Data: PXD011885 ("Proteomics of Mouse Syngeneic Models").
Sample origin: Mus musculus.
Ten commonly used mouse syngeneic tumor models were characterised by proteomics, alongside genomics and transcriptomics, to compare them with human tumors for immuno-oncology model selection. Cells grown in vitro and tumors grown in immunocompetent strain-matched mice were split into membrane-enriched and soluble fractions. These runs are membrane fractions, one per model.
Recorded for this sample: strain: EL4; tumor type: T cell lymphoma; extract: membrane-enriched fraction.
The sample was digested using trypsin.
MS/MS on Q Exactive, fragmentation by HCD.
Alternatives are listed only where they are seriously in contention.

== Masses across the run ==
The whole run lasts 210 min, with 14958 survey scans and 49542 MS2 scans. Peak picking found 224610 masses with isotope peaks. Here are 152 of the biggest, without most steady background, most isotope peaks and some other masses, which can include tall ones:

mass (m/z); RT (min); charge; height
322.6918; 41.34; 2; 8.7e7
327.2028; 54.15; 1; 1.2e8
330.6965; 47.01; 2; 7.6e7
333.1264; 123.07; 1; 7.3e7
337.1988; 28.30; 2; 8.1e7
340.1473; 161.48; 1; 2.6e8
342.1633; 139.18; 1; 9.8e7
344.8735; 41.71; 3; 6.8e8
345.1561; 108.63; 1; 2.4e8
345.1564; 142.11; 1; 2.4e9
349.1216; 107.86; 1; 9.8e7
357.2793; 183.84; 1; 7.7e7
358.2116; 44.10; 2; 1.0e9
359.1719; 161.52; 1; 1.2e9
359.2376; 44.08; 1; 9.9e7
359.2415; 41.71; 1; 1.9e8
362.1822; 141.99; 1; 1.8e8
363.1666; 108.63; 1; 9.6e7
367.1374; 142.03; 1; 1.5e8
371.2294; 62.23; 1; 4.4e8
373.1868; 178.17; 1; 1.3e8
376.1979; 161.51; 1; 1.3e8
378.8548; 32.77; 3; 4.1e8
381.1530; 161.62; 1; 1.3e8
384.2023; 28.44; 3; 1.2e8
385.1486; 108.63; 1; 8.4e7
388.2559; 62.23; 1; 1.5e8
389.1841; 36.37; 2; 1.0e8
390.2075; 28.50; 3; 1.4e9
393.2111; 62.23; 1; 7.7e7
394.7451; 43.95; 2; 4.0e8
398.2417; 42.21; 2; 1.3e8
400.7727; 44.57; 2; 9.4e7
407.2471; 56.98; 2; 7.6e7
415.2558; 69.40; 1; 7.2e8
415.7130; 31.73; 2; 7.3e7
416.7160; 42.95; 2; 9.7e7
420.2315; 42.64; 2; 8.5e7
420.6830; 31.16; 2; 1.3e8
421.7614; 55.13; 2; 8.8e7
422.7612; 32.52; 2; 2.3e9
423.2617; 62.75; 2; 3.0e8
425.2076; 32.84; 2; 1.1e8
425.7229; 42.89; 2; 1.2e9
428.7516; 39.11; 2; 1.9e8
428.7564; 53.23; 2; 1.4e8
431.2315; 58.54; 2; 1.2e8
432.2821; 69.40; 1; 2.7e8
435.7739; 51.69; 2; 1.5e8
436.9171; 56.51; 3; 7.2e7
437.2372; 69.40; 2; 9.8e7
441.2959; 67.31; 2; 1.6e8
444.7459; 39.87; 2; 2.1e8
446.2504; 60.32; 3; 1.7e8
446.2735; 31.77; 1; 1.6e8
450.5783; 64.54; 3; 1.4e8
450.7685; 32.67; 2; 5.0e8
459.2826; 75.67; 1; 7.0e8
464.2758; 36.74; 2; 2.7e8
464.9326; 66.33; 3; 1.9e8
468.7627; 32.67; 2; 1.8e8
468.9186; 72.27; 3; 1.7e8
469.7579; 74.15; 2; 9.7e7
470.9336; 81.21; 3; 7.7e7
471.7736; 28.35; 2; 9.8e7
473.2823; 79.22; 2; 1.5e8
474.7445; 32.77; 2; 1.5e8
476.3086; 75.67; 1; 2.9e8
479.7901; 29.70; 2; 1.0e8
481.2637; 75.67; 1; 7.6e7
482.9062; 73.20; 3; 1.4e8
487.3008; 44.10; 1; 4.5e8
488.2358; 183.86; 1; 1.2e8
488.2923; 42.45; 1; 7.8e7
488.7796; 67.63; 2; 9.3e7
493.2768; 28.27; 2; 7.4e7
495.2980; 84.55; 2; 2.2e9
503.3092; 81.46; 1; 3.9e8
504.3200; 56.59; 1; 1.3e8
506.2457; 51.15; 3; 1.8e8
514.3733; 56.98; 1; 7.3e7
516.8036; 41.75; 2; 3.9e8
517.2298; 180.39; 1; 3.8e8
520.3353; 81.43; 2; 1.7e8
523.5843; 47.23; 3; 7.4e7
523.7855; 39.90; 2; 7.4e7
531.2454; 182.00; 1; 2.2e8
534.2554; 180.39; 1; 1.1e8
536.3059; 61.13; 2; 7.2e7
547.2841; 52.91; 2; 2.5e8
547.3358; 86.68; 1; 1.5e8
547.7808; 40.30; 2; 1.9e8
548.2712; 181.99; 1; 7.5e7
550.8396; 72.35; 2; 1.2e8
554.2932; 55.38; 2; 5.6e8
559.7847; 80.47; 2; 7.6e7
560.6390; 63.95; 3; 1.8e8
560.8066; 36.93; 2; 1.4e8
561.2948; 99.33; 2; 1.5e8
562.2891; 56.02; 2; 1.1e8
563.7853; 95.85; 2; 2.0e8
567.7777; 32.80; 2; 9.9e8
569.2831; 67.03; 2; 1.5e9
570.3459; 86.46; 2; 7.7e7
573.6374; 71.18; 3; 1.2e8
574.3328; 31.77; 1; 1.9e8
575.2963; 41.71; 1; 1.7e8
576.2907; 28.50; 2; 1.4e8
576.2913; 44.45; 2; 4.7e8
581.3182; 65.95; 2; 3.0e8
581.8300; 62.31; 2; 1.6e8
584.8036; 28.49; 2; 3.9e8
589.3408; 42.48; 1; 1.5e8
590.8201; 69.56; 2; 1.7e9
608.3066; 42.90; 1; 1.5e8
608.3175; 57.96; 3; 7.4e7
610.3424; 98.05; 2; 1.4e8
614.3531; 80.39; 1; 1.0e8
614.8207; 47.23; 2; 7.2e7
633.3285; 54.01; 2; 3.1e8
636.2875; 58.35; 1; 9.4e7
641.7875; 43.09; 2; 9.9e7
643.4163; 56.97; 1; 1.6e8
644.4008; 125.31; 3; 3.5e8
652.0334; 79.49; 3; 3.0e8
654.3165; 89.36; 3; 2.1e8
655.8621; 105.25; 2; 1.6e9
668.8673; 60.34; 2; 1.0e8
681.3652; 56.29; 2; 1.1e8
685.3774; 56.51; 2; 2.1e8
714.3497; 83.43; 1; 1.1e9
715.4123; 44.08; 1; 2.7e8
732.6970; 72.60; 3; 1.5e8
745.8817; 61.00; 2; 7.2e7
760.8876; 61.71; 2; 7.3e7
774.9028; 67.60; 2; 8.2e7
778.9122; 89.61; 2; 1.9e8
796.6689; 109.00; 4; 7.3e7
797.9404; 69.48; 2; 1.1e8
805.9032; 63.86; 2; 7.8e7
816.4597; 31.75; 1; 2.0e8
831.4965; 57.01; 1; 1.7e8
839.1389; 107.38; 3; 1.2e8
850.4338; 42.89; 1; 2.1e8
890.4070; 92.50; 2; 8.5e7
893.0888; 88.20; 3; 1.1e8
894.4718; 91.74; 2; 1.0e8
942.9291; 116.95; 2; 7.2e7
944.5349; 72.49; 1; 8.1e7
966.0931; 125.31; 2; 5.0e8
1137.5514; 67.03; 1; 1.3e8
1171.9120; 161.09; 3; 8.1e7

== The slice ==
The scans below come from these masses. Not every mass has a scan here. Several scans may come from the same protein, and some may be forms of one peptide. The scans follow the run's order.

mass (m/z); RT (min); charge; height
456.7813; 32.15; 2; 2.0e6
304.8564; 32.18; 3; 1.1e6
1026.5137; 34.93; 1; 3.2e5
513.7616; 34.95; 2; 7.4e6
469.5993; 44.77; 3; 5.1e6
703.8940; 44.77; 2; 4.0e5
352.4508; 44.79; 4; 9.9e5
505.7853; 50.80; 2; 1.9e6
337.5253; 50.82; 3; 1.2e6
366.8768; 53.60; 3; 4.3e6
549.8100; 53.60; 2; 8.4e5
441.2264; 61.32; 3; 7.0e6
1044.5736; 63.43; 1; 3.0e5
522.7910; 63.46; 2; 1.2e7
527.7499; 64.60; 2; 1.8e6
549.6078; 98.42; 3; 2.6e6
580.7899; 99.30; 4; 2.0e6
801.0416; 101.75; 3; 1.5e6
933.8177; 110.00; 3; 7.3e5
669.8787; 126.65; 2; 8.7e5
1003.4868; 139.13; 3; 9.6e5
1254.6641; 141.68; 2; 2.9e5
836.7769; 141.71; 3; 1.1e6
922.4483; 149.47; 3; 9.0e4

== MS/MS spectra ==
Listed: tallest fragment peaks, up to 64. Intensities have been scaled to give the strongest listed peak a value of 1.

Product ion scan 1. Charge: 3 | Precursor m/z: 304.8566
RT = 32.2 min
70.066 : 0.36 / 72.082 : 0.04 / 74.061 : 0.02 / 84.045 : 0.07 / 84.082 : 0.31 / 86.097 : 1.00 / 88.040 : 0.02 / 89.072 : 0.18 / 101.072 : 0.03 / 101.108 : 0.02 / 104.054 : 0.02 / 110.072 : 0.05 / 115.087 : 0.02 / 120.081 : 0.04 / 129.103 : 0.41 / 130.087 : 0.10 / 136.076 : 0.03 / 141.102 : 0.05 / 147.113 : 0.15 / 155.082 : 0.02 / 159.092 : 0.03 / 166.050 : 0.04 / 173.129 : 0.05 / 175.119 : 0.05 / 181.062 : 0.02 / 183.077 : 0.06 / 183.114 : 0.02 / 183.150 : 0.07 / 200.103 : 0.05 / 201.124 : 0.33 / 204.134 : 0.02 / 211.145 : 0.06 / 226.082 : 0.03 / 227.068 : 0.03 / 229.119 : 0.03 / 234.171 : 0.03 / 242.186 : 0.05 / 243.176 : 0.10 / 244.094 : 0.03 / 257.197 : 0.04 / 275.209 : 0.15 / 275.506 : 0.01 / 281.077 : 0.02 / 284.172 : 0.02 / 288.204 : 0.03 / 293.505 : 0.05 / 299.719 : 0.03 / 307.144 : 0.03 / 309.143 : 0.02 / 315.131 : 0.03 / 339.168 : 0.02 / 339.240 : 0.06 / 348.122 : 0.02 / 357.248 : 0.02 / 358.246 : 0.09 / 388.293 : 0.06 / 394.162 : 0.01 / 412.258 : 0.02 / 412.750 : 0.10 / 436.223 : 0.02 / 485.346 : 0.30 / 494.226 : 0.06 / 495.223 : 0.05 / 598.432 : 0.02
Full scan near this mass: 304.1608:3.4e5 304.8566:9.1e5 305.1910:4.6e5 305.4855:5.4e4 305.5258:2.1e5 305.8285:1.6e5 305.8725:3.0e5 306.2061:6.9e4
Peak assignments:
y1 +K	147.113
y1^2	74.061
y2 +K	275.209
y3 +L	388.293
y4 +P	485.346
y4^2	243.176
y5 +L	598.432
y5^2	299.719
b2 +AQ	200.103
b3 +D	315.131
y1-H2O	129.103
y1-NH3	130.087
y2-H2O	257.197
y7-H2O^2	412.258
y7-NH3^2	412.750
b2-NH3	183.077
internal LP-CO	183.150
internal DL-CO	201.124
internal LP	211.145
internal DL	229.119
internal LK	242.186
internal QD	244.094
internal PLK	339.240
imm. P	70.066
imm. Q-NH3	84.045
imm. K-NH3	84.082
imm. L/I	86.097
imm. D	88.040
imm. Q	101.072
imm. K	101.108
Shortlist: {"AQDLPLKK": "very high"}
From: Extended synaptotagmin-1 (Esyt1, Q3U7R1)

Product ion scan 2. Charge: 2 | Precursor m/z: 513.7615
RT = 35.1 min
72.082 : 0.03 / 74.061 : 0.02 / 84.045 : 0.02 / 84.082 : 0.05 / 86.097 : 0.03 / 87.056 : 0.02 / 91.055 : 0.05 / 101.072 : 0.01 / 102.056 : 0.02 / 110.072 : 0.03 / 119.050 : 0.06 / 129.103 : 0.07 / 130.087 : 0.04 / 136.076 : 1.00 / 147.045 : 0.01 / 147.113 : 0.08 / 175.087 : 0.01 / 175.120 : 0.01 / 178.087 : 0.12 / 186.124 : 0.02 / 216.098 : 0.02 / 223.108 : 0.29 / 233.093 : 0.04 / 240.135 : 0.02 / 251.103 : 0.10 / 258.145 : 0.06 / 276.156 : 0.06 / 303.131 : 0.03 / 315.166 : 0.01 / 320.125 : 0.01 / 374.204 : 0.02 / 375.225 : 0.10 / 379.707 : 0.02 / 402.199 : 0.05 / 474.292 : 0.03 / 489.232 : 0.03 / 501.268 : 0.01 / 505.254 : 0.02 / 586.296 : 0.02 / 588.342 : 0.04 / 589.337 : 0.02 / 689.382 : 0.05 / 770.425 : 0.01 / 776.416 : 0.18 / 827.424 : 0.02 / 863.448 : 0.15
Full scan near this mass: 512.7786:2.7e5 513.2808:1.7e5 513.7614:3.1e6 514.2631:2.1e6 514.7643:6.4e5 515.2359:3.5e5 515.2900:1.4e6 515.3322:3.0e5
Peak assignments:
y1 +K	147.113
y2 +E	276.156
y3 +V	375.225
y4 +V	474.292
y5 +N	588.342
y6 +T	689.382
y7 +S	776.416
y8 +S	863.448
b2 +YS	251.103
y1-H2O	129.103
y1-NH3	130.087
y2-H2O	258.145
y7-H2O^2	379.707
b2-H2O	233.093
b3-H2O	320.125
a2	223.108
internal TN	216.098
internal STN	303.131
internal TNV	315.166
internal STNV	402.199
imm. V	72.082
imm. T	74.061
imm. E-H2O	84.045
imm. K-NH3	84.082
imm. N	87.056
imm. E	102.056
imm. Y	136.076
Shortlist: {"YSSTNVVEK": "very high"}
From: B-cell receptor-associated protein 29 (Bcap29, Q61334)

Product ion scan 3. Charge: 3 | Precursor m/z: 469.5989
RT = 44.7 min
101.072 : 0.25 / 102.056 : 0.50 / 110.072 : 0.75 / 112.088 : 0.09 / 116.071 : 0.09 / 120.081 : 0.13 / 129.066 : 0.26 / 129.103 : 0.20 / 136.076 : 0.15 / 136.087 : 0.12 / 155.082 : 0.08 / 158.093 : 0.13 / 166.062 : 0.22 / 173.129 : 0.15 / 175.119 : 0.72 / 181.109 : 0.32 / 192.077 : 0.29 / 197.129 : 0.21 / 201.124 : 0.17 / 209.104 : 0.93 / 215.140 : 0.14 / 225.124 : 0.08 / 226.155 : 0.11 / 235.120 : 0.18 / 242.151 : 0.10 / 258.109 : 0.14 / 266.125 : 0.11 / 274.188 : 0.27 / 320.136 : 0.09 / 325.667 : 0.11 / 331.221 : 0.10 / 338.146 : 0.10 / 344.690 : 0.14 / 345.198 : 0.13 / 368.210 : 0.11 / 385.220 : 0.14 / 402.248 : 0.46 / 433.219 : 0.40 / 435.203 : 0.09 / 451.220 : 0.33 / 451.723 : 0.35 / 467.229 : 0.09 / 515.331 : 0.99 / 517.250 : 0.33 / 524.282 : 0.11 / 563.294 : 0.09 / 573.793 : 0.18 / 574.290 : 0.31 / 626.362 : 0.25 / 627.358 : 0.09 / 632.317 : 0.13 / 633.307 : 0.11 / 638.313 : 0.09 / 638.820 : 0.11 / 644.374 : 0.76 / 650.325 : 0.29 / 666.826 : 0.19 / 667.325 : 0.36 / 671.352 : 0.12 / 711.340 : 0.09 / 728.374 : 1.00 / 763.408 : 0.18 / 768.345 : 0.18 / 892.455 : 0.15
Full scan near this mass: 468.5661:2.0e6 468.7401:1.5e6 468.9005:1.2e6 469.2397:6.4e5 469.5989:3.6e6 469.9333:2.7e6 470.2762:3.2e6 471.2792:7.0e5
Peak assignments:
y1 +R	175.119
y2 +V	274.188
y3 +Q	402.248
y4 +L	515.331
y5 +E	644.374
b2 +KP	226.155
b5 +HAE	563.294
b6 +S	650.325
b6^2	325.667
b7 +L	763.408
b8 +E	892.455
y1-NH3	158.093
y3-NH3	385.220
y5-H2O	626.362
b6-H2O	632.317
internal HAE-H2O	320.136
internal HAE	338.146
internal PHAE	435.203
imm. Q	101.072
imm. E	102.056
imm. H	110.072
imm. R-NH3	112.088
Shortlist: {"KPHAESLELQVR": "very high"}
From: Extended synaptotagmin-1 (Esyt1, Q3U7R1)

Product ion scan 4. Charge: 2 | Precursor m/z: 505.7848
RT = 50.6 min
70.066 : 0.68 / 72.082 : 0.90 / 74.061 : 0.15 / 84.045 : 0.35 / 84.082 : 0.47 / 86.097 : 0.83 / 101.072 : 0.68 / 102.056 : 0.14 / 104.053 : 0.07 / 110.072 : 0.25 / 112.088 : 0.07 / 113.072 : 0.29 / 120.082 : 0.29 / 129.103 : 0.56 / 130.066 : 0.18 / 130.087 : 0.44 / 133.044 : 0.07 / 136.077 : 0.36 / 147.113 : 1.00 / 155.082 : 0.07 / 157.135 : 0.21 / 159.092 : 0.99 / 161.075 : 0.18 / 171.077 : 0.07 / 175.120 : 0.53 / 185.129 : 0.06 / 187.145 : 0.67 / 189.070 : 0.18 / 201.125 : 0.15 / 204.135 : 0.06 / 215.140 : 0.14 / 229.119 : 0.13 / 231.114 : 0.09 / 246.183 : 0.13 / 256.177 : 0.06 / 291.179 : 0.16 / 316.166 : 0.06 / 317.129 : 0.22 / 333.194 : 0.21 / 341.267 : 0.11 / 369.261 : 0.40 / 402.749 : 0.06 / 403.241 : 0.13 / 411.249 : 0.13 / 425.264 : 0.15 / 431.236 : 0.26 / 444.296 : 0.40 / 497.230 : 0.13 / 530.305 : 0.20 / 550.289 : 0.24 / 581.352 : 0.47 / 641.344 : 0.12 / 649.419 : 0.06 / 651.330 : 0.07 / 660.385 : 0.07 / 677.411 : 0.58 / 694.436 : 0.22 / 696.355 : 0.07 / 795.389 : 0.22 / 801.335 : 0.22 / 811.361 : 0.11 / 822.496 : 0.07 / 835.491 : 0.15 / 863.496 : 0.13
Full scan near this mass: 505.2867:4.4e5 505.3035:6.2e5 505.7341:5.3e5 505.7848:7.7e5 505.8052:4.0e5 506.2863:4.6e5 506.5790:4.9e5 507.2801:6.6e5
Peak assignments:
y1 +R	175.120
y4 +GVL	444.296
y5 +H	581.352
y5^2	291.179
y6 +L	694.436
y7 +Q	822.496
b2 +GM	189.070
b3 +Q	317.129
y3-H2O	369.261
y6-NH3	677.411
y7-NH3^2	403.241
a2	161.075
imm. V	72.082
imm. Q-NH3	84.045
imm. L/I	86.097
imm. Q	101.072
imm. M	104.053
imm. H	110.072
imm. R-NH3	112.088
Shortlist: {"GMQLHGVLR": "very high"}
From: Extended synaptotagmin-1 (Esyt1, Q3U7R1)

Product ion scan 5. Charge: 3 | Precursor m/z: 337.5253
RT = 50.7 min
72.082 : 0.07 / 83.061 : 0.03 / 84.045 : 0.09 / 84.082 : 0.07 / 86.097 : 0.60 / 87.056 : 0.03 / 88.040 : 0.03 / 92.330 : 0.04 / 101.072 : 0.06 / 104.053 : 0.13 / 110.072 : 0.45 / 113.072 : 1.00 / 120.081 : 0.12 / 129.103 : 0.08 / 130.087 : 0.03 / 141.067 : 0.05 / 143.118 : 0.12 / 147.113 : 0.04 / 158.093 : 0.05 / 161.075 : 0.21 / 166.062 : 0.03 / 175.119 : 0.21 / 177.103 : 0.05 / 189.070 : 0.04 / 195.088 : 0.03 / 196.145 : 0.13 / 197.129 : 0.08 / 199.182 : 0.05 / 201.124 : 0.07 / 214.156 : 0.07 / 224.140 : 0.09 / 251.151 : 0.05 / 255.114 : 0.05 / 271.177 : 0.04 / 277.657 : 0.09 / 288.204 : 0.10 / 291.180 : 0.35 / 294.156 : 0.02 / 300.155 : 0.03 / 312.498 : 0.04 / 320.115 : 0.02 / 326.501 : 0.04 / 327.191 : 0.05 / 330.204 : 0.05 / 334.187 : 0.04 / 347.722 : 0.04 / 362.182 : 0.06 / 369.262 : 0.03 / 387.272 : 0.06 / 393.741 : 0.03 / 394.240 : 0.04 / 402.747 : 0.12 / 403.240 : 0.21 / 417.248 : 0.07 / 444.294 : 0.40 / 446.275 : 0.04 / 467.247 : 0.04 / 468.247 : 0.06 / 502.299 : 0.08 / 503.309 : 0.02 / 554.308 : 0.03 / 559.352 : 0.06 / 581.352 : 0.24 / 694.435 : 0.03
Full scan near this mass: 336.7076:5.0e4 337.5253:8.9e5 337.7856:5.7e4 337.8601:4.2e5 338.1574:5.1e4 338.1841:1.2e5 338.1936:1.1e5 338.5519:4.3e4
Same neutral mass as scan 4, in a different charge state and at about the same time. Recurring here: that scan's b2, y1, y4, y5, y5^2 and y6.
Peak assignments:
y1 +R	175.119
y2 +L	288.204
y3 +V	387.272
y4 +G	444.294
y5 +H	581.352
y5^2	291.180
y6 +L	694.435
y6^2	347.722
b2 +GM	189.070
b7^2	362.182
y1-NH3	158.093
y2-NH3	271.177
y3-H2O	369.262
y7-NH3^2	403.240
a2	161.075
internal HG	195.088
internal LH	251.151
internal HGV	294.156
imm. V	72.082
imm. Q-NH3	84.045
imm. L/I	86.097
imm. Q	101.072
imm. M	104.053
imm. H	110.072
Shortlist: {"GMQLHGVLR": "very high"}
From: Extended synaptotagmin-1 (Esyt1, Q3U7R1)

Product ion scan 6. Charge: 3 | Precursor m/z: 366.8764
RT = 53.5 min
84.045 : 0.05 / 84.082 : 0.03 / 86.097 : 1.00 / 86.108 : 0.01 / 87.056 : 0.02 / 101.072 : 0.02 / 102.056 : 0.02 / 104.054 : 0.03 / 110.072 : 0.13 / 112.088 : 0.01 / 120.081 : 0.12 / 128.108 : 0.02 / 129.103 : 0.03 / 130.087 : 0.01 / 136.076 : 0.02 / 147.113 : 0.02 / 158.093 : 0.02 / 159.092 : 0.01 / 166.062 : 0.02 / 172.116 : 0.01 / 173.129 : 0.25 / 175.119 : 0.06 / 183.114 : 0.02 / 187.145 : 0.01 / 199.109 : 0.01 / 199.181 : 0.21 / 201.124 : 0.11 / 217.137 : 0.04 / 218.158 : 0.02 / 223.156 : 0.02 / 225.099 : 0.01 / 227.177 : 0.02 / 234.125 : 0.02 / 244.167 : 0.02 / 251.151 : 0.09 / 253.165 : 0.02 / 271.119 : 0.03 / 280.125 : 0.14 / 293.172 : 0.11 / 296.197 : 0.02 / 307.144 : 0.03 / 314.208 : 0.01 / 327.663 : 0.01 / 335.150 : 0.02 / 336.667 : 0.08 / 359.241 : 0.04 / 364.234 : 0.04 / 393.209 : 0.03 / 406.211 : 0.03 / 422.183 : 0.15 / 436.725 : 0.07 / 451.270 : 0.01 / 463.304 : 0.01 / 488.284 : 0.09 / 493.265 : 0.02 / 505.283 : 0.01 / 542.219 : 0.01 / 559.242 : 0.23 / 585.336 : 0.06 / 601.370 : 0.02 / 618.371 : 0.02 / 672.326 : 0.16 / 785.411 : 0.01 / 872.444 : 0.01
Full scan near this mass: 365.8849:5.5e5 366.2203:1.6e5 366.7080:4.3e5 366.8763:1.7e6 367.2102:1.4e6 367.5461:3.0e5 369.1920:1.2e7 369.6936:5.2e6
Peak assignments:
y1 +R	175.119
y2 +C(cam)	335.150
y3 +S	422.183
y4 +H	559.242
y4^2	280.125
y5 +I	672.326
y5^2	336.667
y6 +I	785.411
y6^2	393.209
y7 +S	872.444
y7^2	436.725
y8^2 +I	493.265
b2 +LI	227.177
b3 +S	314.208
y1-NH3	158.093
y4-NH3	542.219
y4-H2O^2	271.119
y5-H2O^2	327.663
b3-H2O	296.197
a2	199.181
internal IS-CO	173.129
internal IS-H2O	183.114
internal IS	201.124
internal IH-CO	223.156
internal HS	225.099
internal IH	251.151
internal IIH	364.234
internal SIIH	451.270
imm. L/I	86.097
imm. H	110.072
imm. R-NH3	112.088
Shortlist: {"LISIIHSC(cam)R": "very high"}
From: Extended synaptotagmin-1 (Esyt1, Q3U7R1)

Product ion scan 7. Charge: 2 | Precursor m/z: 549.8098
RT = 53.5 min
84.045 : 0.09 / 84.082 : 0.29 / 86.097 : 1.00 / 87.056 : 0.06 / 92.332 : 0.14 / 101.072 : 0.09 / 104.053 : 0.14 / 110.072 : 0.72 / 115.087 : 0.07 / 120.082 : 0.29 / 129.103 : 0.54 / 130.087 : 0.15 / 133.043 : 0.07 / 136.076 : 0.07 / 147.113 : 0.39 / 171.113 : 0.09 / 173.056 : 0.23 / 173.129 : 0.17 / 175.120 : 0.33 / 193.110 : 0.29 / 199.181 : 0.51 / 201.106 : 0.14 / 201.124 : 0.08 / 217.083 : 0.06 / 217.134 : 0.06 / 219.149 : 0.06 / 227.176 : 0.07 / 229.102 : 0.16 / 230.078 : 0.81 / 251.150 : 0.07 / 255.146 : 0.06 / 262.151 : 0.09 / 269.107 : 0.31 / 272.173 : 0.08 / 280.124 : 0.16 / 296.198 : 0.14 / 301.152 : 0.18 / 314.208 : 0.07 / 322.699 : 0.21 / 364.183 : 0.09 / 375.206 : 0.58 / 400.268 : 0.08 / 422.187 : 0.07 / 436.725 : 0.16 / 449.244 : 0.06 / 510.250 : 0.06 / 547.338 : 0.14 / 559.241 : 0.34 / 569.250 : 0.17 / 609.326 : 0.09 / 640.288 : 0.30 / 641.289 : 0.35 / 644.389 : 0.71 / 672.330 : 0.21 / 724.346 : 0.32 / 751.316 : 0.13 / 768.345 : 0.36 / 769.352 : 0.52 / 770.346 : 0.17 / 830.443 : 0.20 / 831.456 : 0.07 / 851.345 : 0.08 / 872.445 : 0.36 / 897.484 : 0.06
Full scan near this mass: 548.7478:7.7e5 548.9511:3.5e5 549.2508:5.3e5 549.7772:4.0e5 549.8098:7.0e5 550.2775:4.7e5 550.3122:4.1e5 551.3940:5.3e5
The same neutral mass as scan 6, at another charge and at about the same time. Recurring here: scan 6's b3, y1, y3, y4, y4^2, y5, y7 and y7^2.
Peak assignments:
y1 +R	175.120
y3 +SC(cam)	422.187
y4 +H	559.241
y4^2	280.124
y5 +I	672.330
y7 +SI	872.445
y7^2	436.725
b2 +LI	227.176
b3 +S	314.208
b3-H2O	296.198
a2	199.181
imm. L/I	86.097
imm. H	110.072
imm. C(cam)	133.043
Shortlist: {"LISIIHSC(cam)R": "very high"}
From: Extended synaptotagmin-1 (Esyt1, Q3U7R1)
Looks chimeric with: DGGVQAC(cam)FSR [z=2] - b2 173.056, b3 230.078, y2 262.151, y4 569.250, y5 640.288, y6 768.345

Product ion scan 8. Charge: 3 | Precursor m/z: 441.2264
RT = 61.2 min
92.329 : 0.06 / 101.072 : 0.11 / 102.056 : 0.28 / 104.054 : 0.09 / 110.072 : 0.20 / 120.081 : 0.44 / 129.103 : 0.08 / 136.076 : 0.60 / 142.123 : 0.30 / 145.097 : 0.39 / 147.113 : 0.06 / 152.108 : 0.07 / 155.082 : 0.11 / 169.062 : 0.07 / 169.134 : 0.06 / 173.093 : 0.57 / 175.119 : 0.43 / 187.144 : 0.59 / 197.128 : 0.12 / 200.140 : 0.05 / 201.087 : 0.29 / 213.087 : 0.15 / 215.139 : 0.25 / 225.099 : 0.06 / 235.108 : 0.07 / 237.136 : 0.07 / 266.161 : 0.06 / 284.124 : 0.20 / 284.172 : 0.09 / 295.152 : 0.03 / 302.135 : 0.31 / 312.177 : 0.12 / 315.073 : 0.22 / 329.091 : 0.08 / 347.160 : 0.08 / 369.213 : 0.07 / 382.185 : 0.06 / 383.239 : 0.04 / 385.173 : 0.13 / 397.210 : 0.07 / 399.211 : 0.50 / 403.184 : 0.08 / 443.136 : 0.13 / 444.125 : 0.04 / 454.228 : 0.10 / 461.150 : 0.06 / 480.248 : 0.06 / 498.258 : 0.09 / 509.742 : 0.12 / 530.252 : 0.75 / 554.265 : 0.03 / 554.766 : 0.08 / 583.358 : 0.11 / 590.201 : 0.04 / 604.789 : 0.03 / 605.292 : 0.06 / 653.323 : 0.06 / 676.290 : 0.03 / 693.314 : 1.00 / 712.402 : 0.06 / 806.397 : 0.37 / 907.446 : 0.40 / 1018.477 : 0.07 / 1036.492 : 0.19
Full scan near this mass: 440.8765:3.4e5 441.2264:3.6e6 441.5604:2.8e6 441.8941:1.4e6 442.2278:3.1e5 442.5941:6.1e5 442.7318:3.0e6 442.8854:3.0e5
Peak assignments:
y1 +R	175.119
y2 +H	312.177
y3 +S	399.211
y4 +M	530.252
y5 +Y	693.314
y5^2	347.160
y6 +L	806.397
y7 +T	907.446
y7^2	454.228
y8 +E	1036.492
y9^2 +A	554.265
y10^2 +T	604.789
b2 +IT	215.139
y2-NH3	295.152
y3-NH3	382.185
y5-NH3	676.290
y8-H2O	1018.477
y8-H2O^2	509.742
b2-H2O	197.128
b4-H2O	397.210
b5-H2O	498.258
a2	187.144
internal TA-CO	145.097
internal TA-H2O	155.082
internal TA	173.093
internal AE	201.087
internal SH	225.099
internal TAE-H2O	284.124
internal TAE	302.135
internal TAET	403.184
imm. E	102.056
imm. M	104.054
imm. H	110.072
imm. Y	136.076
Shortlist: {"ITAETLYMSHR": "very high"}
From: Extended synaptotagmin-1 (Esyt1, Q3U7R1)

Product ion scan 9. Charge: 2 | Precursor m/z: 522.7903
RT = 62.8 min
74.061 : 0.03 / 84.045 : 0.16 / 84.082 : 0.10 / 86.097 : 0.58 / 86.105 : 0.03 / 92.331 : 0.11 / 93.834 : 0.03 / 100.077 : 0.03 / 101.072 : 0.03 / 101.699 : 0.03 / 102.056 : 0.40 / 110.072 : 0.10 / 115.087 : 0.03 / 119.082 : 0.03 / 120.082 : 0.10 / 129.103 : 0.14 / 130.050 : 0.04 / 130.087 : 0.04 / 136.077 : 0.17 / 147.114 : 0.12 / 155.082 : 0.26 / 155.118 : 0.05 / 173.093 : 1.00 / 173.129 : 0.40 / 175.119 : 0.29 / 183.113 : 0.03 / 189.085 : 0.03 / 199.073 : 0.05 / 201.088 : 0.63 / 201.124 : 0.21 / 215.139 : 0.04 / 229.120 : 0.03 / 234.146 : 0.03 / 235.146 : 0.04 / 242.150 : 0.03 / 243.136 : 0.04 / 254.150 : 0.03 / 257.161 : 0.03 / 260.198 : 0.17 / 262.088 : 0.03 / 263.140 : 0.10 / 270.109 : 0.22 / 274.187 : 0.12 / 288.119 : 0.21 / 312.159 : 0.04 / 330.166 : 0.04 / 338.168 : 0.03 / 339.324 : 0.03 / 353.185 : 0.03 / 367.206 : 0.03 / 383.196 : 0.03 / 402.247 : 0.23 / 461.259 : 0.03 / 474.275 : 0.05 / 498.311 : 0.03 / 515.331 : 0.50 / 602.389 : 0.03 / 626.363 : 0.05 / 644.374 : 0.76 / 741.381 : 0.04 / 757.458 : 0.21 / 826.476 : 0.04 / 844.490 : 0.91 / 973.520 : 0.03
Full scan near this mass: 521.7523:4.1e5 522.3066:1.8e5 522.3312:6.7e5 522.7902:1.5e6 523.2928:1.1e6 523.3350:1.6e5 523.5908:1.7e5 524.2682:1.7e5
Compared with scan 3, this peptide measures about 362.21 Da lighter. Shared peaks include scan 3's y1, y2, y3, y4 and y5. Shifted by that mass: that scan's b5 to 201.088 (b2 here), b6 to 288.119 (b3 here).
Peak assignments:
y1 +R	175.119
y2 +V	274.187
y3 +Q	402.247
y4 +L	515.331
y5 +E	644.374
y6 +L	757.458
y7 +S	844.490
b2 +AE	201.088
b3 +S	288.119
y2-NH3	257.161
y5-H2O	626.363
y7-H2O	826.476
b3-H2O	270.109
b4-H2O	383.196
a2	173.093
internal SL-CO	173.129
internal SL-H2O	183.113
internal SL	201.124
internal LE-CO	215.139
internal LQ	242.150
internal LE	243.136
internal ESL-H2O	312.159
internal ESL	330.166
imm. E-H2O	84.045
imm. L/I	86.097
imm. Q	101.072
imm. E	102.056
Shortlist: {"AESLELQVR": "very high"}
From: Extended synaptotagmin-1 (Esyt1, Q3U7R1)

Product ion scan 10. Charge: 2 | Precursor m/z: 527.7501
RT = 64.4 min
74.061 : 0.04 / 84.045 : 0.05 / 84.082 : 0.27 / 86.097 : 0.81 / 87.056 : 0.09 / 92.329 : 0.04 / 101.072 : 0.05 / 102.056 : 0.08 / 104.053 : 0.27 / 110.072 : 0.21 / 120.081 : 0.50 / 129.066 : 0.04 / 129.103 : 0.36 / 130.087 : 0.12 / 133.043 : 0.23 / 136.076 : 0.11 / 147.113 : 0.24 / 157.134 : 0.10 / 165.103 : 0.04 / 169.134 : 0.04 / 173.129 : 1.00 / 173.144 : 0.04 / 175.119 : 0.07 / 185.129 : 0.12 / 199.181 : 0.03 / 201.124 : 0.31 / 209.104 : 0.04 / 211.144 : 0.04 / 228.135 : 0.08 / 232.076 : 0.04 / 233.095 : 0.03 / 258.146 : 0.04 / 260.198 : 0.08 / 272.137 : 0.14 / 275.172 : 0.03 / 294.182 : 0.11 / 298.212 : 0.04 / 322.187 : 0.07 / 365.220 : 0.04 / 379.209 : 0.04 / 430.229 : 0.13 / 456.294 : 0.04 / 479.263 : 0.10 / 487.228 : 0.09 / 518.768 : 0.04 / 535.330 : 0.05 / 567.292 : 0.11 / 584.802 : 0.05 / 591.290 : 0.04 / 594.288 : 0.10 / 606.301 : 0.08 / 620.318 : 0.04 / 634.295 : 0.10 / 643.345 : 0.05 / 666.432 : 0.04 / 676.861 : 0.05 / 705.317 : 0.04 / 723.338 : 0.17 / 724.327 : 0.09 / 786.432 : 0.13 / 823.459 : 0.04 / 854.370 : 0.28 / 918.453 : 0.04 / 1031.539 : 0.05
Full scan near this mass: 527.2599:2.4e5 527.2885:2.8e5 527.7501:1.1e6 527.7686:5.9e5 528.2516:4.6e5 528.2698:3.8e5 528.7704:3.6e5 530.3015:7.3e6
Peak assignments:
y1 +K	147.113
y2 +F	294.182
y3 +A	365.220
y5 +GG	479.263
y6 +D	594.288
y7 +E	723.338
y8 +M	854.370
b2 +SL	201.124
y1-H2O	129.103
y1-NH3	130.087
y7-H2O	705.317
a2	173.129
internal GA-CO	101.072
internal GA	129.066
imm. E-H2O	84.045
imm. K-NH3	84.082
imm. L/I	86.097
imm. E	102.056
imm. M	104.053
imm. F	120.081
Shortlist: {"SLMEDGGAFK": "very high"}
From: T cell receptor beta, variable 15 (Trbv15, A0A0A6YYE3)

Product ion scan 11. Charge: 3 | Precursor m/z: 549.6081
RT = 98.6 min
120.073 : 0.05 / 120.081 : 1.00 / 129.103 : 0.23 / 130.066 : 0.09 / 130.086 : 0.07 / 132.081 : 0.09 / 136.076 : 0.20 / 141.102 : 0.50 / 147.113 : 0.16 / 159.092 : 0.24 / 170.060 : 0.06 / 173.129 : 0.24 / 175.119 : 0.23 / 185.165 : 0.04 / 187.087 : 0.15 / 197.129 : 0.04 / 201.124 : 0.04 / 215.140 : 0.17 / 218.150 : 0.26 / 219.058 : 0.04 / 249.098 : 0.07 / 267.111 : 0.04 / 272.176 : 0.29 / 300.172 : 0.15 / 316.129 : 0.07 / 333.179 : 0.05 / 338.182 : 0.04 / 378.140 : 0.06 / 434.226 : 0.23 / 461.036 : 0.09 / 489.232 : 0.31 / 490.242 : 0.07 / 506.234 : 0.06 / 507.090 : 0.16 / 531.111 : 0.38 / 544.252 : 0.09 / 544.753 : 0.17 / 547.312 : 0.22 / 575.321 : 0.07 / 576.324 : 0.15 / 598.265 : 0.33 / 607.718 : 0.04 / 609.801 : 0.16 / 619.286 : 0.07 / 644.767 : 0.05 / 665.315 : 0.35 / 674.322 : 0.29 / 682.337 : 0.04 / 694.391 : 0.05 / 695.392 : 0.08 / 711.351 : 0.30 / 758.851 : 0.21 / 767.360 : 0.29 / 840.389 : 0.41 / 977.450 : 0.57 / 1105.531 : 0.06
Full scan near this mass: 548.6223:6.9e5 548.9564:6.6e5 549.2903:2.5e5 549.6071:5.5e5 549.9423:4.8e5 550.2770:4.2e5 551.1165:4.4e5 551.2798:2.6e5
Peak assignments:
y1 +R	175.119
y2 +Y	338.182
y4 +EM	598.265
y5 +I	711.351
y6 +E	840.389
y7 +H	977.450
y7^2	489.232
y9^2 +LQ	609.801
y10^2 +E	674.322
y11^2 +W	767.360
b2 +LW	300.172
y8-H2O^2	544.252
y8-NH3^2	544.753
y10-H2O^2	665.315
y11-NH3^2	758.851
a2	272.176
internal HE-H2O	249.098
internal HE	267.111
internal WE	316.129
imm. Y	136.076
imm. W	159.092
Shortlist: {"LWELQHEIEMYR": "very high"}
From: Fatty-acid amide hydrolase 1 (Faah, O08914)
Looks chimeric with: KEVAFFNNFLTDAK [z=3] - y1 147.113, y2 218.150, y3 333.179, y4 434.226, y5 547.312, b5 575.321

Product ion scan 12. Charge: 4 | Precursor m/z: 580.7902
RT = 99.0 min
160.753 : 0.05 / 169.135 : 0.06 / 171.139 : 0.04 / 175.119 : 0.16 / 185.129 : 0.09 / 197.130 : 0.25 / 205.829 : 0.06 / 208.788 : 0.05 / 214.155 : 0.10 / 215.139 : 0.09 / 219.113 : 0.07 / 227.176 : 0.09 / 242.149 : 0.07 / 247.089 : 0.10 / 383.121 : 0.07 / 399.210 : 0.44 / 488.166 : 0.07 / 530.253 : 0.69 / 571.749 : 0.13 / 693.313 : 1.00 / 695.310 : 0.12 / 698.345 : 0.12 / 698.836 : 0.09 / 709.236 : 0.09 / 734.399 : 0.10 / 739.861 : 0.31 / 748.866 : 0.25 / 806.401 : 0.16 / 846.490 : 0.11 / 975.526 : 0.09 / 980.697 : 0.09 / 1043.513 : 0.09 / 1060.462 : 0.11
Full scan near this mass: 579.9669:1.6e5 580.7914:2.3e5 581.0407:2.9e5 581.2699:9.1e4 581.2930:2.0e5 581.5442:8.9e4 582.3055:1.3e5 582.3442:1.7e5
Compared with scan 8, the neutral mass is about 998.47 Da heavier. Shared peaks include that scan's y1, y3, y4, y5 and y6.
Peak assignments:
y1 +R	175.119
y3 +SH	399.210
y4 +M	530.253
y5 +Y	693.313
y6 +L	806.401
b2 +QL	242.149
b12-H2O^2	698.345
b12-NH3^2	698.836
b13-H2O^2	748.866
a2	214.155
internal IT-H2O	197.130
internal IT	215.139
internal LL	227.176
Shortlist: {"QLLDDEERITAETLYMSHR": "high"}
From: Extended synaptotagmin-1 (Esyt1, Q3U7R1)

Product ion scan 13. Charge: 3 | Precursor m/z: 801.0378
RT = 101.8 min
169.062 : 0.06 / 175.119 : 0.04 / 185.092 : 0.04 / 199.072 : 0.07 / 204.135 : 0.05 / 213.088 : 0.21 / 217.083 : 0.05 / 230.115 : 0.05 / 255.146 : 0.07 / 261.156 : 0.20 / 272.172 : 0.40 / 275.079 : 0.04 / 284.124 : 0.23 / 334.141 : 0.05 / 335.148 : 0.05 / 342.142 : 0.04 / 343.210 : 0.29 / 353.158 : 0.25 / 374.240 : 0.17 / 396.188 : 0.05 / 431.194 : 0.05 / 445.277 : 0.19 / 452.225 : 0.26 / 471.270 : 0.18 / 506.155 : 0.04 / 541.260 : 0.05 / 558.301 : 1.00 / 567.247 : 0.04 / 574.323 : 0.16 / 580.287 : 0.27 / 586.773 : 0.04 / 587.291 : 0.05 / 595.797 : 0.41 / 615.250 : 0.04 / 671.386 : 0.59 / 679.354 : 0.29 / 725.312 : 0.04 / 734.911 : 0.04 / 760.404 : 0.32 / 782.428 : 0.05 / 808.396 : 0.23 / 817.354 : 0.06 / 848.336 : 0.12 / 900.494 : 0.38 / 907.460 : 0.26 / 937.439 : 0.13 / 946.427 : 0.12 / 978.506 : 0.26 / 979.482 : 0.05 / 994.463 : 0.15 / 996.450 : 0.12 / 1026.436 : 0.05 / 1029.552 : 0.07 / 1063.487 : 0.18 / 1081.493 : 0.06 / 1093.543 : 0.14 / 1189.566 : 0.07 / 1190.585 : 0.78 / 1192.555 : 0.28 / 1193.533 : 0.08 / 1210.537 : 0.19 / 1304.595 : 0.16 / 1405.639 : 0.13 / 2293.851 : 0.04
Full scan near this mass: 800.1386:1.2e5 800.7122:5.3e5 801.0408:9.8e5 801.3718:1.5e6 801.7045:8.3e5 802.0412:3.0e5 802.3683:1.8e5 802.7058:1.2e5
Peak assignments:
y1 +R	175.119
y2 +P	272.172
y3 +A	343.210
y4 +Q	471.270
y5 +S	558.301
y6 +L	671.386
y8 +TQ	900.494
y10 +C(cam)E	1189.566
y11 +D	1304.595
y12 +T	1405.639
b9	996.450
y2-NH3	255.146
y10-NH3^2	586.773
internal TDC(cam)E	506.155
Shortlist: {"GTNC(cam)VTSYLTDC(cam)ETQLSQAPR": "very high"}
From: Fatty-acid amide hydrolase 1 (Faah, O08914)

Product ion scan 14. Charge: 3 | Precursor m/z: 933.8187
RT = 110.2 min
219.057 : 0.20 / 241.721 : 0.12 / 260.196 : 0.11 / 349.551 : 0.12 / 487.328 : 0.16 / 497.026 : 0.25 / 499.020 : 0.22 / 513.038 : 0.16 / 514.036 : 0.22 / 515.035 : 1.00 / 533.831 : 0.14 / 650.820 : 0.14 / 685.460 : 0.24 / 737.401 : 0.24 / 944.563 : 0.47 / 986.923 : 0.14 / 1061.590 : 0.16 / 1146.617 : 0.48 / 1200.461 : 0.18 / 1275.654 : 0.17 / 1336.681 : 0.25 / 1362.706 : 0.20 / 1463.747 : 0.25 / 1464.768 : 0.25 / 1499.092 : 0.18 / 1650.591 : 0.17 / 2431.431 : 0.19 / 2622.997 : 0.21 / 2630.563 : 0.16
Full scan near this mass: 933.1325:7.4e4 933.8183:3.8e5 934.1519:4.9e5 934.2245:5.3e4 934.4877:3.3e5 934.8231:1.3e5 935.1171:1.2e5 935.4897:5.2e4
Peak assignments:
y2 +LK	260.196
y4 +QV	487.328
y6 +VV	685.460
y8 +C(cam)V	944.563
y10 +SD	1146.617
y11 +E	1275.654
y12 +S	1362.706
y13 +T	1463.747
b8	737.401
b14	1336.681
Shortlist: {"GHASTLGLSLNEGVTSESDC(cam)VVVQVLK": "high"}
From: Fatty-acid amide hydrolase 1 (Faah, O08914)

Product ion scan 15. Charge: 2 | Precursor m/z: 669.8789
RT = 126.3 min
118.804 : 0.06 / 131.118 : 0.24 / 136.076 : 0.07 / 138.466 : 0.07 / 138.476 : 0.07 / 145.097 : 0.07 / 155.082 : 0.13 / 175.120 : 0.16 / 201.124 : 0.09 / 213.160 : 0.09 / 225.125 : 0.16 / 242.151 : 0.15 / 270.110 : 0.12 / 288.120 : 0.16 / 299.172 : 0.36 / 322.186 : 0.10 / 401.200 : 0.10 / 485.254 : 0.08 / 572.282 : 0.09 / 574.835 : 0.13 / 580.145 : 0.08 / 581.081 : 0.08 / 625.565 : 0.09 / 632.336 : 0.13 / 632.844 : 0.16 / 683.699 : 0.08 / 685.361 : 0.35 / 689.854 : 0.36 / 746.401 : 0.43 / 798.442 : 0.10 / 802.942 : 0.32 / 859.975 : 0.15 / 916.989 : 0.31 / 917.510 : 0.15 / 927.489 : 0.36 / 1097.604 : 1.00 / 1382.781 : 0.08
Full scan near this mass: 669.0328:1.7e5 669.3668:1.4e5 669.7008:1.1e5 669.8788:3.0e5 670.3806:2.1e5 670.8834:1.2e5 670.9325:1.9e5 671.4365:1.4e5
Peak assignments:
y1 +R	175.120
y2 +F	322.186
y3 +Y	485.254
y4 +S	572.282
y5 +L	685.361
y6 +L	798.442
y7 +E	927.489
y9 +GL	1097.604
b2 +IQ	242.151
b3 +G	299.172
b2-NH3	225.125
internal LS	201.124
imm. Y	136.076
Shortlist: {"IQGLELLSYFR": "very high"}
From: T cell receptor beta, variable 15 (Trbv15, A0A0A6YYE3)

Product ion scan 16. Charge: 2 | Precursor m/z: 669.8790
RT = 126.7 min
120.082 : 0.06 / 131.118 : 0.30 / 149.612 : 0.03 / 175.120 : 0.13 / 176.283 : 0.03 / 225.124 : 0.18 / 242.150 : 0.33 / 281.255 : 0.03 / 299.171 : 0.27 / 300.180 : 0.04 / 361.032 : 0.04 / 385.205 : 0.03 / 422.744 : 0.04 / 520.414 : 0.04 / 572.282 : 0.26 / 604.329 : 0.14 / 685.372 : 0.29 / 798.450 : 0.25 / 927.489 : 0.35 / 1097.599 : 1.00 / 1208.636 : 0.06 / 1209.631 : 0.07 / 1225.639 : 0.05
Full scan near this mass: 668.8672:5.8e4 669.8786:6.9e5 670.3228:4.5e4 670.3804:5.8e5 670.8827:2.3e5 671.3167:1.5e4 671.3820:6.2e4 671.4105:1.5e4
Same precursor as scan 15 and at about the same time. Recurring here: scan 15's b2, b3, y1, y4, y5, y6, y7 and y9.
Peak assignments:
y1 +R	175.120
y4 +SYF	572.282
y5 +L	685.372
y6 +L	798.450
y7 +E	927.489
y9 +GL	1097.599
y10 +Q	1225.639
b2 +IQ	242.150
b3 +G	299.171
y10-NH3	1208.636
y10-H2O^2	604.329
b2-NH3	225.124
imm. F	120.082
y10-NH3+i	1209.631
Shortlist: {"IQGLELLSYFR": "very high"}
From: T cell receptor beta, variable 15 (Trbv15, A0A0A6YYE3)

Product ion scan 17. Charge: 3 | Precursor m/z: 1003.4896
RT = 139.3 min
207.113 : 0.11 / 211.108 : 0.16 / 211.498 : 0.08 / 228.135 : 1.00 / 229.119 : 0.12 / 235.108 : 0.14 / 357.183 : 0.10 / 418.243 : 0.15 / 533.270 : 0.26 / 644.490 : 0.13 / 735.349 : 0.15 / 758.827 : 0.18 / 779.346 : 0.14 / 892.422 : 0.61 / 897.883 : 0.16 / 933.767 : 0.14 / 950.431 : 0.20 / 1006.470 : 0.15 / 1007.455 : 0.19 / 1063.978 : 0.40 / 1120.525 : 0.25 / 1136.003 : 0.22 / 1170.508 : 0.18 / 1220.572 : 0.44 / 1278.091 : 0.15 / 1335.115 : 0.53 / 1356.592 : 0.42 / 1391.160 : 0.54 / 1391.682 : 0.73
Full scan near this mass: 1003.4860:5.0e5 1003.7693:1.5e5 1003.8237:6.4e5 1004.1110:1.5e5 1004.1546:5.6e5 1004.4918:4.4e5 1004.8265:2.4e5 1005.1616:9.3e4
Peak assignments:
y3 +RDK	418.243
y4 +D	533.270
y6 +MD	779.346
y7 +L	892.422
y8 +D	1007.455
y9 +Y	1170.508
y10 +W	1356.592
y17^2	1006.470
y18^2 +D	1063.978
y19^2 +I	1120.525
y21^2 +AE	1220.572
y24^2 +LDL	1391.160
b2 +VQ	228.135
y15-NH3^2	897.883
b2-NH3	211.108
internal LD	229.119
Shortlist: {"VQLDLAEIDLSQGAAQWYDLMDDRDK": "high"}
From: Extended synaptotagmin-1 (Esyt1, Q3U7R1)

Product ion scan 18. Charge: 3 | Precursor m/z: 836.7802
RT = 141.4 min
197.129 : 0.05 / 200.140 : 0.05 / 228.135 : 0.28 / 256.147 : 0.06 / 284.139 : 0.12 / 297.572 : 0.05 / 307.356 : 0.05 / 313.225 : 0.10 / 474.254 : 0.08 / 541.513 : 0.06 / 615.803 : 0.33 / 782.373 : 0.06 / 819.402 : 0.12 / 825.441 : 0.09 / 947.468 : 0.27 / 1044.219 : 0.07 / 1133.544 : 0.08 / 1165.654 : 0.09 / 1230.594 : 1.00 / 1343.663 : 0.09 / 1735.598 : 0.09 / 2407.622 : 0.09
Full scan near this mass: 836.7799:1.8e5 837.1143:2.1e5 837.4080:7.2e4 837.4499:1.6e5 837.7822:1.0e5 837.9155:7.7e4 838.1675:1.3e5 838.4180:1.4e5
Peak assignments:
y6	819.402
y7 +Q	947.468
y8 +W	1133.544
y9 +P	1230.594
y9^2	615.803
y10 +L	1343.663
b3 +GIG	228.135
b12	1165.654
a3	200.140
internal PV	197.129
internal PW-CO	256.147
internal PW	284.139
Shortlist: {"GIGLPVAVQC(cam)VALPWQEELC(cam)LR": "high"}
From: Fatty-acid amide hydrolase 1 (Faah, O08914)

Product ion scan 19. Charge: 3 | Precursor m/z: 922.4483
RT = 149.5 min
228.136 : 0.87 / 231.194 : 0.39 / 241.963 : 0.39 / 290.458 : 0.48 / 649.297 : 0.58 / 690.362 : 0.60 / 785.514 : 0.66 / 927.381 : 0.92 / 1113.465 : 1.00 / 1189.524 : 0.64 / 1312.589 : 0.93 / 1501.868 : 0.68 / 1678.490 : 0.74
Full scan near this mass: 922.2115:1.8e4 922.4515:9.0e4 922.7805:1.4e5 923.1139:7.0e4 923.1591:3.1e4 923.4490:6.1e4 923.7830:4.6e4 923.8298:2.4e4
Relative to scan 17, this peptide measures about 243.12 Da lighter. Recurring here: scan 17's b2. Moved by the same mass: that scan's y7 to 649.297 (y5 here), y9 to 927.381 (y7 here), y10 to 1113.465 (y8 here).
Peak assignments:
y5	649.297
y7 +YD	927.381
y8 +W	1113.465
y10 +AQ	1312.589
b2 +VQ	228.136
Shortlist: {"VQLDLAEIDLSQGAAQWYDLMDDR": "low"}
From: Extended synaptotagmin-1 (Esyt1, Q3U7R1), if the peptide is right

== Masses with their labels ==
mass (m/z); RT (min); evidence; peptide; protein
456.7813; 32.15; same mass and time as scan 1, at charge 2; AQDLPLKK; Esyt1
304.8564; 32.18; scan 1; AQDLPLKK; Esyt1
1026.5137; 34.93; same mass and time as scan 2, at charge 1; YSSTNVVEK; Bcap29
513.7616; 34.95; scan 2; YSSTNVVEK; Bcap29
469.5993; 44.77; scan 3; KPHAESLELQVR; Esyt1
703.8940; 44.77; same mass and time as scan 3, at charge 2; KPHAESLELQVR; Esyt1
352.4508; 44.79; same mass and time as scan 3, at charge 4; KPHAESLELQVR; Esyt1
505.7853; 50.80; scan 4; GMQLHGVLR; Esyt1
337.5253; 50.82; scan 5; GMQLHGVLR; Esyt1
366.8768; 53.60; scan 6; LISIIHSC(cam)R; Esyt1
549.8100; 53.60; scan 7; LISIIHSC(cam)R; Esyt1
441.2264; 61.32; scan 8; ITAETLYMSHR; Esyt1
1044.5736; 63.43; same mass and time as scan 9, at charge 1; AESLELQVR; Esyt1
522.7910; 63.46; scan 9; AESLELQVR; Esyt1
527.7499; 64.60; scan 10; SLMEDGGAFK; Trbv15
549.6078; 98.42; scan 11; LWELQHEIEMYR; Faah
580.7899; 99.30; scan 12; QLLDDEERITAETLYMSHR; Esyt1
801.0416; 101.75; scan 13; GTNC(cam)VTSYLTDC(cam)ETQLSQAPR; Faah
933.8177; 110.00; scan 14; GHASTLGLSLNEGVTSESDC(cam)VVVQVLK; Faah
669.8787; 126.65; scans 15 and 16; IQGLELLSYFR; Trbv15
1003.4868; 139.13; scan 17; VQLDLAEIDLSQGAAQWYDLMDDRDK; Esyt1
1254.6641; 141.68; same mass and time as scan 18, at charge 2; GIGLPVAVQC(cam)VALPWQEELC(cam)LR; Faah
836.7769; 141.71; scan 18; GIGLPVAVQC(cam)VALPWQEELC(cam)LR; Faah
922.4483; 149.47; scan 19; VQLDLAEIDLSQGAAQWYDLMDDR (uncertain); Esyt1, if the peptide is right

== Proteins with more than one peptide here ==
- Scans 1, 3, 4, 5, 6, 7, 8, 9, 12 and 17: 8 peptides of Extended synaptotagmin-1 (Esyt1, Q3U7R1). These scans cover residues 97-115, 226-234, 477-484, 842-853, 976-984 and 1064-1089 of its 1092 residues. Scan 19 may belong here too.
- Scans 10, 15 and 16: 2 peptides of T cell receptor beta, variable 15 (Trbv15, A0A0A6YYE3). These scans cover residues 59-69 and 72-81 of its 115 residues.
- Scans 11, 13, 14 and 18: 4 peptides of Fatty-acid amide hydrolase 1 (Faah, O08914). These scans cover residues 110-130, 149-175, 444-455 and 542-563 of its 579 residues.